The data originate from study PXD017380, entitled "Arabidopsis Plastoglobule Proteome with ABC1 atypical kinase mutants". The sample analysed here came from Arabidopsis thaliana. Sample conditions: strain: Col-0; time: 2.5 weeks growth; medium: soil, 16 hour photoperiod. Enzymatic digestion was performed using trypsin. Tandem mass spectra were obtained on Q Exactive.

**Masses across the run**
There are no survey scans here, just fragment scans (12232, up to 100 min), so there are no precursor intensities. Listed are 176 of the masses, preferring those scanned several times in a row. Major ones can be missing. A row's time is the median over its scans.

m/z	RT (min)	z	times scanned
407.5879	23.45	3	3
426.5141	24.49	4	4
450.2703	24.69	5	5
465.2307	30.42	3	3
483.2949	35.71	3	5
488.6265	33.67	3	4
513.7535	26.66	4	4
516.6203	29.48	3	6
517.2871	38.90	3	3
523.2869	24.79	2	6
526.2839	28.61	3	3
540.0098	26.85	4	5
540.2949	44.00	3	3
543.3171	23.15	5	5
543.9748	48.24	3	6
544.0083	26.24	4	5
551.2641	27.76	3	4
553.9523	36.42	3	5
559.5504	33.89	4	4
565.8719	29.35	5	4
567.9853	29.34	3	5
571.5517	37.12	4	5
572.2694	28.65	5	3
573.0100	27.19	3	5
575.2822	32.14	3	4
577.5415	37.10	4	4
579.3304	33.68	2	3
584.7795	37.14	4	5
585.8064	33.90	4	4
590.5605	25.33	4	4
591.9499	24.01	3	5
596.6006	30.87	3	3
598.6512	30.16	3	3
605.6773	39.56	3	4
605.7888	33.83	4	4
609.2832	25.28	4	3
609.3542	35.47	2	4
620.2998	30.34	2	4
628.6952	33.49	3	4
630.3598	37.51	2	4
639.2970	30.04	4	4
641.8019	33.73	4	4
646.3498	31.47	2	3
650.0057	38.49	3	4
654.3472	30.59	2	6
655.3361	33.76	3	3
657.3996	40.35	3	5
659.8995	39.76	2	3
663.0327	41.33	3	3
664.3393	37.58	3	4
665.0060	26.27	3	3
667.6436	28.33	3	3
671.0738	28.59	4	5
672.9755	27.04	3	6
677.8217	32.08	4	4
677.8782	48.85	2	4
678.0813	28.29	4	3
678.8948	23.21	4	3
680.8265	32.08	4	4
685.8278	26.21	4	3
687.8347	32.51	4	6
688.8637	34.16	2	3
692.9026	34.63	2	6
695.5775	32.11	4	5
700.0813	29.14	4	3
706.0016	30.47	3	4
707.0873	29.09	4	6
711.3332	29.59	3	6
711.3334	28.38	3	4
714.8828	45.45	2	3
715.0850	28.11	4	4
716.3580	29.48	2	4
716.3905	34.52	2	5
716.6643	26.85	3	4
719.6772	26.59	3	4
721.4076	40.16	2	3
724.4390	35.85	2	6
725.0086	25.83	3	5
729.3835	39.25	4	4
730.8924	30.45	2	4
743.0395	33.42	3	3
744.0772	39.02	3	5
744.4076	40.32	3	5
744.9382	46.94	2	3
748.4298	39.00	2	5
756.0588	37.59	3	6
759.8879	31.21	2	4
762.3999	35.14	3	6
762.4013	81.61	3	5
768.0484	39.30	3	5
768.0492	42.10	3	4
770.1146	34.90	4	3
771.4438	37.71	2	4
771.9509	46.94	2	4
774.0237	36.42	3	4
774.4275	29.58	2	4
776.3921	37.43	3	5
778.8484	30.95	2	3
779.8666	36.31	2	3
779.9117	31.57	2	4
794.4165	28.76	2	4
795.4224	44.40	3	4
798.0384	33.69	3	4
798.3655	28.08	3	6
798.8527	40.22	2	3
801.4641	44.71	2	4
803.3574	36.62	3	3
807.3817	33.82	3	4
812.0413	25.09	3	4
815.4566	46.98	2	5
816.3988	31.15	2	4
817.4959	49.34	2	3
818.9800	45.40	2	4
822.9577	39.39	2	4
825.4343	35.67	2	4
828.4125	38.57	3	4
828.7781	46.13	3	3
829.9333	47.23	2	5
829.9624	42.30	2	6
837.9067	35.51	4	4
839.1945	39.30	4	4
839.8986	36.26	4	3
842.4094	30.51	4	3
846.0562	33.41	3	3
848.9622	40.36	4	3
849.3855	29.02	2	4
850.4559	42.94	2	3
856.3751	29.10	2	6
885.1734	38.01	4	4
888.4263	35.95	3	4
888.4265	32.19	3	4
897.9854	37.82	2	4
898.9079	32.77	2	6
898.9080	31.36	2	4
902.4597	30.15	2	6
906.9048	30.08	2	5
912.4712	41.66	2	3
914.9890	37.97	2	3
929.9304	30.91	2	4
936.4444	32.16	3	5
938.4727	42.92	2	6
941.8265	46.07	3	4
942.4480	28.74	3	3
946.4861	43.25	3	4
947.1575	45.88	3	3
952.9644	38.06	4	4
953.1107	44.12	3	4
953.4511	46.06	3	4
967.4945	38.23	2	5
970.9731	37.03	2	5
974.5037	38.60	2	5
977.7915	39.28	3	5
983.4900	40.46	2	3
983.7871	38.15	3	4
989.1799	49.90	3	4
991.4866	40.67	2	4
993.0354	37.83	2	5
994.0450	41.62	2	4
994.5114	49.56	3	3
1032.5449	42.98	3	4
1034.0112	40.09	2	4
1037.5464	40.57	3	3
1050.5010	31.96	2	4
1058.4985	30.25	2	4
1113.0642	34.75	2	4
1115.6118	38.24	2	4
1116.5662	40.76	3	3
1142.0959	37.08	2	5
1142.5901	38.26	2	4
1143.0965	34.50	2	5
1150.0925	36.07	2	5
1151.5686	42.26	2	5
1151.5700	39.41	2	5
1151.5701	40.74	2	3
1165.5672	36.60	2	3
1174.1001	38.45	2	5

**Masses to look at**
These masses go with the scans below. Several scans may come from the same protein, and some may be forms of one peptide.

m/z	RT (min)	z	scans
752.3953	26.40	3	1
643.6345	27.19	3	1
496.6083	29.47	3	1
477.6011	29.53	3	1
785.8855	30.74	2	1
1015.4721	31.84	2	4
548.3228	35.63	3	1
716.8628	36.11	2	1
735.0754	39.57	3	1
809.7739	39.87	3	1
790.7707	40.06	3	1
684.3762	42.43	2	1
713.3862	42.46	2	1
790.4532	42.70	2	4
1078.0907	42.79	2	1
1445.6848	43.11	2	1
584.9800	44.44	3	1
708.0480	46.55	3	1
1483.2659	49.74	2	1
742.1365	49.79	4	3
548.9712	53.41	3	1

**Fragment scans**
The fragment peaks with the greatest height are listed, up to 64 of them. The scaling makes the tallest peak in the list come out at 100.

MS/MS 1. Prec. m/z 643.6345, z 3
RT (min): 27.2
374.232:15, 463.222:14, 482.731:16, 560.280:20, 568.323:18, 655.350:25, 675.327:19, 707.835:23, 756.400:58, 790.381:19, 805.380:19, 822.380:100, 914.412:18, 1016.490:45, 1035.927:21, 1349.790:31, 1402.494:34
Fragment assignments: 568.32 (y6) | 655.35 (y7 +S) | 756.40 (y8 +T) | 1016.49 (y10 +ME) | 822.38 (y15++) | 790.38 (y15-CH4SO++)
Assignment: DGIETHLM[Oxidation]METSGHGAVK [0.85]; or DGIETHLMM[Oxidation]ETSGHGAVK [0.05]
Positional isomers that this scan does not fully resolve.

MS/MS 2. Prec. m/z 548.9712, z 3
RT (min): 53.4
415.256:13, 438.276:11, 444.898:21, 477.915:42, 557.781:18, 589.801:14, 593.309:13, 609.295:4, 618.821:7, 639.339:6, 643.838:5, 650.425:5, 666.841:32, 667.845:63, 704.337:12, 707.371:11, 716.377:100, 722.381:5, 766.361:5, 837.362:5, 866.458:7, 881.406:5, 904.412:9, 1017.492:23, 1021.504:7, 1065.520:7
Fragment assignments: no ion series assigned
Assignment: unassigned

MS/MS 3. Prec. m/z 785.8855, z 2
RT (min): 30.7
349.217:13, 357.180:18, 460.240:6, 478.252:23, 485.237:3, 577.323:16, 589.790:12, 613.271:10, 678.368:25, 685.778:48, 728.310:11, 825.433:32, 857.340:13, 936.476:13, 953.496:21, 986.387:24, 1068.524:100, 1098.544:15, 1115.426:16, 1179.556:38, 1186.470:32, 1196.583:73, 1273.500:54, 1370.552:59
Fragment assignments: 478.25 (y4) | 577.32 (y5 +V) | 678.37 (y6 +T) | 825.43 (y7 +F) | 953.50 (y8 +Q) | 1068.52 (y9 +D) | 1196.58 (y10 +Q) | 460.24 (y4-H2O) | 936.48 (y8-NH3) | 1179.56 (y10-NH3) | 589.79 (y10-H2O++) | 357.18 (b4-H2O) | 485.24 (b5-H2O)
Assignment: SSSLQDQFTVETTK [0.99]

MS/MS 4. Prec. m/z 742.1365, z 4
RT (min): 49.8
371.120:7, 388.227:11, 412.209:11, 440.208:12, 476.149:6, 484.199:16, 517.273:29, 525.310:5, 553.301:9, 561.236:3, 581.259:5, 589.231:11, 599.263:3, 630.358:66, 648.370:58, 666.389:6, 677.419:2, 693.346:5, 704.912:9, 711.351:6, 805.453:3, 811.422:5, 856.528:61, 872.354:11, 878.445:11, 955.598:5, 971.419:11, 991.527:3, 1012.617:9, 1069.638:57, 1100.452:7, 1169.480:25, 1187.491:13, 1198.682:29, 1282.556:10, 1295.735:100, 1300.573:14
Fragment assignments: 388.23 (y3 +NVR) | 517.27 (y4 +E) | 630.36 (y5 +L) | 856.53 (y7 +LL) | 955.60 (y8 +V) | 1012.62 (y9 +G) | 1069.64 (y10 +G) | 1198.68 (y11 +E) | 1295.74 (y12 +P) | 648.37 (y12++) | 704.91 (y13++ +L) | 1187.49 (b11) | 1300.57 (b12 +L) | 1169.48 (b11-H2O) | 1282.56 (b12-H2O) | 553.30 (PEGGVL internal)
Assignment: ADDC[Carbamidomethyl]IGPEVETLVASLPEGGVLLLENVR [0.90]

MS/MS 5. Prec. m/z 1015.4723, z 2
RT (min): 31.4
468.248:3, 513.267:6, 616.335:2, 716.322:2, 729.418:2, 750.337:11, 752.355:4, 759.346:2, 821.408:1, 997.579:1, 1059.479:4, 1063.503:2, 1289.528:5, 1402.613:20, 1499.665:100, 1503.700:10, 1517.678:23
Fragment assignments: no ion series assigned
Assignment: unknown

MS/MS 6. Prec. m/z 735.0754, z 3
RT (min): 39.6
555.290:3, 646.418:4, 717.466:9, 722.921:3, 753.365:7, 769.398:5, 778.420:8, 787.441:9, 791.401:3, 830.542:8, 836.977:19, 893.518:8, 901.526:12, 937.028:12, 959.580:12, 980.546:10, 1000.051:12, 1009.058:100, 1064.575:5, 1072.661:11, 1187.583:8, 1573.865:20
Fragment assignments: 646.42 (y6) | 830.54 (y8 +LA) | 959.58 (y9 +E) | 1072.66 (y10 +L) | 722.92 (y13++ +EDK) | 1573.87 (y14 +E) | 787.44 (y14++) | 836.98 (y15++ +V) | 893.52 (y16++ +L) | 937.03 (y17++ +S) | 980.55 (y18++ +S) | 1009.06 (y19++ +G) | 778.42 (y14-H2O++) | 1000.05 (y19-H2O++)
Assignment: SVGSSLVEEDKLELATTLLAK [0.99]

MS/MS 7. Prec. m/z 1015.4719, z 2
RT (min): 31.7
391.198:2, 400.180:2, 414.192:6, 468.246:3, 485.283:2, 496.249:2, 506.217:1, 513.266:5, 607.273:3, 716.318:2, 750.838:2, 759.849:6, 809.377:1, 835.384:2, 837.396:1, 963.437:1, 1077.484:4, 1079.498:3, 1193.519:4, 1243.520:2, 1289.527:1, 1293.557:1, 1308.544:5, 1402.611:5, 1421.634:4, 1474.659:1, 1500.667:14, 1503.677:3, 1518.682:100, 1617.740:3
Fragment assignments: 391.20 (y3 +DTR) | 506.22 (y4 +D) | 607.27 (y5 +T) | 835.38 (y7 +N[Deamidated]I) | 963.44 (y8 +Q) | 1077.48 (y9 +N) | 414.19 (b4) | 513.27 (b5 +V) | 1289.53 (y11-H2O) | 1402.61 (y12-H2O) | 1500.67 (y13-NH3) | 750.84 (y13-NH3++) | 496.25 (b5-NH3) | 1293.56 (b12-NH3)
Assignment: ADLNVPLDDNQN[Deamidated]ITDDTR [0.90]

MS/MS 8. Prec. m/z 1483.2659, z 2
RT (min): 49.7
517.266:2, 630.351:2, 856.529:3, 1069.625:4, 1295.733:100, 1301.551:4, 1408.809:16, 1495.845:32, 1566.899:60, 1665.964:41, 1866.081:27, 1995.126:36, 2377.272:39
Same neutral mass as scan 4, in a different charge state and at about the same time. Recurring here: scan 4's y4, y5, y7, y10 and y12.
Fragment assignments: 517.27 (y4) | 630.35 (y5 +L) | 856.53 (y7 +LL) | 1069.63 (y10 +GGV) | 1295.73 (y12 +PE) | 1408.81 (y13 +L) | 1495.85 (y14 +S) | 1566.90 (y15 +A) | 1665.96 (y16 +V)
Assignment: ADDC[Carbamidomethyl]IGPEVETLVASLPEGGVLLLENVR [0.90]

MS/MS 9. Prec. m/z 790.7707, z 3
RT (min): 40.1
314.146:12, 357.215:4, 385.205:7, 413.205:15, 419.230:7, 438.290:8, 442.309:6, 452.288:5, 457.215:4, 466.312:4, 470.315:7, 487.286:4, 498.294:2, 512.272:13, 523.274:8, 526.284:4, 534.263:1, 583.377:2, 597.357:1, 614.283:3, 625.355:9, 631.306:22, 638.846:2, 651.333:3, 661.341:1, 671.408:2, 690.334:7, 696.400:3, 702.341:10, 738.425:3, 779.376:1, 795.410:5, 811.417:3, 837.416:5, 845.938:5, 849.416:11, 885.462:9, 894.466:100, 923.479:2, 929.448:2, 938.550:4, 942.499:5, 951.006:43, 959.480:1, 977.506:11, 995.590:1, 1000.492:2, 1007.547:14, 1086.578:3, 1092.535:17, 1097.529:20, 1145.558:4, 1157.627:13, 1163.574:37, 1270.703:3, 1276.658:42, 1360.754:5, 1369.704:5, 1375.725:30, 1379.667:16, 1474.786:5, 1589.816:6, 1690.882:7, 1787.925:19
Fragment assignments: 419.23 (y4) | 631.31 (y6 +PD) | 702.34 (y7 +A) | 849.42 (y8 +F) | 977.51 (y9 +K) | 1092.54 (y10 +D) | 1163.57 (y11 +A) | 1276.66 (y12 +I) | 1375.73 (y13 +V) | 1474.79 (y14 +V) | 1589.82 (y15 +D) | 795.41 (y15++) | 1690.88 (y16 +T) | 845.94 (y16++) | 1787.93 (y17 +P) | 894.47 (y17++) | 951.01 (y18++ +L) | 1007.55 (y19++ +L) | 357.22 (b4) | 583.38 (b6 +LL) | 995.59 (b10) | 614.28 (y6-NH3) | 1145.56 (y11-H2O) | 837.42 (y16-NH3++) | 885.46 (y17-H2O++) | 942.50 (y18-NH3++) | 452.29 (b5-H2O) | 413.21 (PTDV internal) | 512.27 (PTDVV internal) | 625.36 (PTDVVI internal)
Assignment: GVSLLLPTDVVIADKFAPDANSK [0.99]

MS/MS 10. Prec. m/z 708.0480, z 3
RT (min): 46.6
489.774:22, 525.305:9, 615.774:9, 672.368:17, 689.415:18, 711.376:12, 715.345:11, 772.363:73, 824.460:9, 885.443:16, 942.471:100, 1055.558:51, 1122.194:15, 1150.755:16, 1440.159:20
Fragment assignments: 715.35 (y5) | 772.36 (y6 +G) | 885.44 (y7 +L) | 942.47 (y8 +G) | 1055.56 (y9 +I) | 711.38 (b7) | 824.46 (b8 +L)
Assignment: NAVNQALLATAIGLGTEYFR [0.90]

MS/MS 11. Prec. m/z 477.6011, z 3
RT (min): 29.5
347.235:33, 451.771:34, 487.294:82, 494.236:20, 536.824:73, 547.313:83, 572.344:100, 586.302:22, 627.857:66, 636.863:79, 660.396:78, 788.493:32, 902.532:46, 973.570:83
Fragment assignments: 347.24 (y3 +LSK) | 547.31 (y5 +AE) | 660.40 (y6 +L) | 788.49 (y7 +K) | 902.53 (y8 +N) | 451.77 (y8++) | 973.57 (y9 +A) | 487.29 (y9++) | 536.82 (y10++ +V) | 572.34 (y11++ +A) | 636.86 (y12++ +E) | 627.86 (y12-H2O++)
Assignment: GTEAVANKLAELSK [0.99]

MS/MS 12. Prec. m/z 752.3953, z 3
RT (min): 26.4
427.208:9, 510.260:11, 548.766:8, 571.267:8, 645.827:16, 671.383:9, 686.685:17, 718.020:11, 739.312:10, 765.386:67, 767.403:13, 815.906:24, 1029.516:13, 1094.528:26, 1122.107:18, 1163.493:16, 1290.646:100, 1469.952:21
Fragment assignments: 1094.53 (y9) | 1290.65 (y11 +PV) | 645.83 (y11++) | 765.39 (y14++ +PAA) | 815.91 (y15++ +T)
Assignment: VVPVETTPAAPVTTETKEEEK [0.60]

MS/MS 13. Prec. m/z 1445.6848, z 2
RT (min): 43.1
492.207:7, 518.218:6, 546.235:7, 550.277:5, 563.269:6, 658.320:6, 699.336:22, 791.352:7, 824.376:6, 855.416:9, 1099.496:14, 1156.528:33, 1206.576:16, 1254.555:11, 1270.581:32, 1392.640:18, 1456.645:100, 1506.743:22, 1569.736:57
Fragment assignments: 699.34 (y5) | 855.42 (y7 +GV) | 1099.50 (y9 +PM[Oxidation]) | 1156.53 (y10 +G) | 1270.58 (y11 +N) | 1456.65 (y12 +W) | 1569.74 (y13 +I) | 492.21 (b4) | 791.35 (b7 +ALD) | 1206.58 (y11-CH4SO) | 658.32 (b6-H2O)
Assignment: TFNEALDTTQTVIWNGPM[Oxidation]GVFEFEK [0.90]

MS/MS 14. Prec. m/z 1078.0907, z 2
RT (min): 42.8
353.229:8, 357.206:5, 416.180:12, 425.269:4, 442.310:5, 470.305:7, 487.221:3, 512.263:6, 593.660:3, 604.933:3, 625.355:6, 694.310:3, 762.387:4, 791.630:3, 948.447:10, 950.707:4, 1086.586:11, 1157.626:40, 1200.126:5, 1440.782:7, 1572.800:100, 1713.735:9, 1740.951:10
Relative to scan 9, the neutral mass is about 215.12 Da lighter. Moved by the same mass: scan 9's y6 to 416.18 (y4 here), y7 to 487.22 (y5 here), y9 to 762.39 (y7 here), y11 to 948.45 (y9 here), y17 to 1572.80 (y15 here).
Fragment assignments: 416.18 (y4) | 487.22 (y5 +A) | 762.39 (y7 +KF) | 948.45 (y9 +AD) | 1572.80 (y15) | 470.31 (b5) | 442.31 (a5)
Assignment: GVSLLLPTDVVIADKFAPDAN [0.90]

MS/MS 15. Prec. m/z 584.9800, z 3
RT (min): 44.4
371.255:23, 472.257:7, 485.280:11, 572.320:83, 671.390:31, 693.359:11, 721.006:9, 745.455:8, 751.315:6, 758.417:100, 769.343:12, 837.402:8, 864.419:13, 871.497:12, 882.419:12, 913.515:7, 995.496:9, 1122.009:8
Fragment assignments: 485.28 (y4) | 572.32 (y5 +S) | 671.39 (y6 +V) | 758.42 (y7 +S) | 871.50 (y8 +L) | 769.34 (b6) | 882.42 (b7 +L) | 995.50 (b8 +L) | 751.32 (b6-H2O) | 864.42 (b7-H2O)
Assignment: FYTLEDLLSVSNPVR [0.90]

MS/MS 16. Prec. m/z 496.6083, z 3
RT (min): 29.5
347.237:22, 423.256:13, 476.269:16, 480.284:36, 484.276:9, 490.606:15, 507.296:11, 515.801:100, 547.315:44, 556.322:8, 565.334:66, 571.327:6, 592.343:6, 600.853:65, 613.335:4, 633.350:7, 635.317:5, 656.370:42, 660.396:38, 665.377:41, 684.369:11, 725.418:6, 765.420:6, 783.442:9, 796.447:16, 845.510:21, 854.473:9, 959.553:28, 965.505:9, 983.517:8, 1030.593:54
Compared with scan 11, this peptide measures about 57.02 Da heavier. Recurring here: scan 11's y5 and y6. Moved by the same mass, divided by the ion's charge: that scan's y7 to 845.51, y8 to 959.55, y8++ to 480.28, y9 to 1030.59, y9++ to 515.80.
Fragment assignments: 476.27 (y4) | 547.32 (y5 +A) | 660.40 (y6 +L) | 845.51 (y7 +K[Carbamidomethyl]) | 423.26 (y7++) | 959.55 (y8 +N) | 480.28 (y8++) | 1030.59 (y9 +A) | 515.80 (y9++) | 565.33 (y10++ +V) | 600.85 (y11++ +A) | 665.38 (y12++ +E) | 556.32 (y10-H2O++) | 592.34 (y11-NH3++) | 656.37 (y12-H2O++) | 490.61 (parent-H2O+++)
Assignment: GTEAVANK[Carbamidomethyl]LAELSK [0.90]

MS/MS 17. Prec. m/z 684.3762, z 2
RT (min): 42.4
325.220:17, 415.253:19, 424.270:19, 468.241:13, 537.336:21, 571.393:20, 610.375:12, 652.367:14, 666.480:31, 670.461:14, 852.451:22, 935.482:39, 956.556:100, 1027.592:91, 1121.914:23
Fragment assignments: 415.25 (y4) | 537.34 (b6) | 652.37 (b7 +D) | 852.45 (b9 +EA) | 935.48 (b10-H2O)
Assignment: PGVVALDEATPVTV [0.90]

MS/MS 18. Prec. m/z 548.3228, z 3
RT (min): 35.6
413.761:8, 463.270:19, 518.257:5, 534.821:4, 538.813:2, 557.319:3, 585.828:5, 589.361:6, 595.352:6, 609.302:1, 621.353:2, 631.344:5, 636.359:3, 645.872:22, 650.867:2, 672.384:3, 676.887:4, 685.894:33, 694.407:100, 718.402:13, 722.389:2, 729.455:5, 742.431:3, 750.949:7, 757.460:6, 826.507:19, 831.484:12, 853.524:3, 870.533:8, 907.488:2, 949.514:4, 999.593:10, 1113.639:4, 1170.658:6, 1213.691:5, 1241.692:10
Fragment assignments: 518.26 (y5) | 631.34 (y6 +I) | 538.81 (y9++ +K[Carbamidomethyl]FL) | 595.35 (y10++ +I) | 645.87 (y11++ +T) | 694.41 (y12++ +P) | 463.27 (y12+++) | 750.95 (y13++ +I) | 685.89 (y12-NH3++) | 742.43 (y13-NH3++) | 757.46 (PTIK[Carbamidomethyl]FL internal)
Assignment: AAIPTIK[Carbamidomethyl]FLIENGAK [0.70]

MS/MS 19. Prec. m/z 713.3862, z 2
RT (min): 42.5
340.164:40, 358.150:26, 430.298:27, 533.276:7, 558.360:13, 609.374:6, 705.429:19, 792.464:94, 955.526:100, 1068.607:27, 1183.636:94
Fragment assignments: 430.30 (y4) | 558.36 (y5 +Q) | 705.43 (y6 +F) | 792.46 (y7 +S) | 955.53 (y8 +Y) | 1068.61 (y9 +L) | 1183.64 (y10 +D)
Assignment: EIDLYSFQGLLK [0.99]

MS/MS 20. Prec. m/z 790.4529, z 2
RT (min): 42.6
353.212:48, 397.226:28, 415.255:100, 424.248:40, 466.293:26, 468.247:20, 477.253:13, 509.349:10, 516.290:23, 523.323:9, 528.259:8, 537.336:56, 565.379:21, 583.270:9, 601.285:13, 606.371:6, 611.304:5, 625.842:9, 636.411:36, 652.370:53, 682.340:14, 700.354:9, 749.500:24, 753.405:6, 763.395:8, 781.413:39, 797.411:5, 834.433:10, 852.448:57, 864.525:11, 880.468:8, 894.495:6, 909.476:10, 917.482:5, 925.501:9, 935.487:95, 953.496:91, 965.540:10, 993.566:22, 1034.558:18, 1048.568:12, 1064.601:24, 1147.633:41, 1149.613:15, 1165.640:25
Relative to scan 17, the neutral mass is about 212.15 Da heavier. Recurring here: scan 17's y4. Moved by the same mass: that scan's b6 to 749.50 (b8 here), b7 to 864.53 (b9 here), b9 to 1064.60 (b11 here).
Fragment assignments: 415.26 (y4) | 565.38 (b6) | 636.41 (b7 +A) | 749.50 (b8 +L) | 864.53 (b9 +D) | 993.57 (b10 +E) | 1064.60 (b11 +A) | 1165.64 (b12 +T) | 1147.63 (b12-H2O)
Assignment: VLPGVVALDEATPVTV [0.90]

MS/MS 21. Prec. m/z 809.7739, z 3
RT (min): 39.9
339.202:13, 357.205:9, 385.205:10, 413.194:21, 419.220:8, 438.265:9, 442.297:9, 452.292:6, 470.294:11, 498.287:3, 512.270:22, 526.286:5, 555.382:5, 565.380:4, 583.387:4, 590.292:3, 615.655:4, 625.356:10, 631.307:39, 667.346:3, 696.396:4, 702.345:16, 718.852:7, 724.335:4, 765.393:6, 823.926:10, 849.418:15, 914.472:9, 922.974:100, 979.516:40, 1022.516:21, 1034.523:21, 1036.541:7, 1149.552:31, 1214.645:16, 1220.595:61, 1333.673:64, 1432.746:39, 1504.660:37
Compared with scan 9, the neutral mass is about 57.01 Da heavier. The peaks in common include that scan's b6, y4, y6, y7 and y8. Moved by the same mass: scan 9's y9 to 1034.52, y10 to 1149.55, y11 to 1220.60, y12 to 1333.67, y13 to 1432.75.
Fragment assignments: 419.22 (y4) | 631.31 (y6 +PD) | 702.35 (y7 +A) | 849.42 (y8 +F) | 1034.52 (y9 +K[Carbamidomethyl]) | 1149.55 (y10 +D) | 1220.60 (y11 +A) | 1333.67 (y12 +I) | 667.35 (y12++) | 1432.75 (y13 +V) | 823.93 (y15++ +DV) | 922.97 (y17++ +PT) | 979.52 (y18++ +L) | 470.29 (b5) | 583.39 (b6 +L) | 914.47 (y17-NH3++) | 339.20 (b4-H2O) | 452.29 (b5-H2O) | 565.38 (b6-H2O) | 512.27 (PTDVV internal) | 625.36 (PTDVVI internal)
Assignment: GVSLLLPTDVVIADK[Carbamidomethyl]FAPDANSK [0.90]

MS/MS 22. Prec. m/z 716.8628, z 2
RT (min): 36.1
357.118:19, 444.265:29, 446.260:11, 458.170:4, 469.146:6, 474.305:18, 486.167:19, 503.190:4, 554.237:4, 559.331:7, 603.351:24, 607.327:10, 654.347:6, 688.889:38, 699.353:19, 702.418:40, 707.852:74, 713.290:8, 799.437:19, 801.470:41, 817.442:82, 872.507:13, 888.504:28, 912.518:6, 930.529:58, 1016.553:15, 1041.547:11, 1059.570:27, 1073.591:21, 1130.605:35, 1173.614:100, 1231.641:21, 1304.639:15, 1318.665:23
Fragment assignments: 474.31 (y4) | 603.35 (y5 +E) | 702.42 (y6 +V) | 817.44 (y7 +D) | 930.53 (y8 +L) | 1059.57 (y9 +E) | 1173.61 (y10 +N) | 503.19 (b4) | 799.44 (y7-H2O) | 912.52 (y8-H2O) | 357.12 (b3-NH3) | 486.17 (b4-NH3) | 713.29 (b6-H2O) | 707.85 (parent-H2O++)
Assignment: QMNELDVESVLR [0.99]

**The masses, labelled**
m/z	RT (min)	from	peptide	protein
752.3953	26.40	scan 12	VVPVETTPAAPVTTETKEEEK (uncertain)	PATL2, if the peptide is right
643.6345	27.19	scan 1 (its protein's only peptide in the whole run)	DGIETHLM[Oxidation]METSGHGAVK (site uncertain)	phosphoglucomutase (alpha-D-glucose-1,6-bisphosphate-dependent) (A0A7G2E3S3) (rests on one peptide)
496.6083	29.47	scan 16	GTEAVANK[Carbamidomethyl]LAELSK	At1g56190
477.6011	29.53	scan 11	GTEAVANKLAELSK	At1g56190
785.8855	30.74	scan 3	SSSLQDQFTVETTK	At5g22620
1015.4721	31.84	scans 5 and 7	ADLNVPLDDNQN[Deamidated]ITDDTR	At1g56190
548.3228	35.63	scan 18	AAIPTIK[Carbamidomethyl]FLIENGAK (uncertain)	At1g56190, if the peptide is right
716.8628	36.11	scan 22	QMNELDVESVLR	At5g22620
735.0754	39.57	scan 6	SVGSSLVEEDKLELATTLLAK	At1g56190
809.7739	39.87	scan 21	GVSLLLPTDVVIADK[Carbamidomethyl]FAPDANSK	At1g56190 (or a close relative)
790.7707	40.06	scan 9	GVSLLLPTDVVIADKFAPDANSK	At1g56190 (or a close relative)
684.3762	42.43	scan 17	PGVVALDEATPVTV	At1g56190
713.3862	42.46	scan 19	EIDLYSFQGLLK	At5g22620
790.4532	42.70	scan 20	VLPGVVALDEATPVTV	At1g56190
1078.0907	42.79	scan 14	GVSLLLPTDVVIADKFAPDAN	At1g56190 (or a close relative)
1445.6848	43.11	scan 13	TFNEALDTTQTVIWNGPM[Oxidation]GVFEFEK	At1g56190
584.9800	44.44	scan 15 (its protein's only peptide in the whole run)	FYTLEDLLSVSNPVR	FLA13 (rests on one peptide)
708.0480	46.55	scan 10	NAVNQALLATAIGLGTEYFR	At5g22620
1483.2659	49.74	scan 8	ADDC[Carbamidomethyl]IGPEVETLVASLPEGGVLLLENVR	At1g56190
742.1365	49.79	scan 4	ADDC[Carbamidomethyl]IGPEVETLVASLPEGGVLLLENVR	At1g56190
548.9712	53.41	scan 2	unknown	-

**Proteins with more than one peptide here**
- Scans 3, 10, 19 and 22: 4 peptides of Probable 2-carboxy-D-arabinitol-1-phosphatase (At5g22620, Q9FNJ9). These scans cover residues 35-48, 129-140, 197-216 and 355-366 of its 482 residues.
- Scans 4, 6, 7, 8, 9, 11, 13, 14, 16, 17, 20 and 21: 9 peptides of Phosphoglycerate kinase 2, chloroplastic (At1g56190, P50318). These scans cover residues 96-113, 167-194, 309-329, 334-356, 379-403, 407-420 and 463-478 of its 478 residues. 2 of the peptides could also come from a close relative. Scan 18 may belong here too.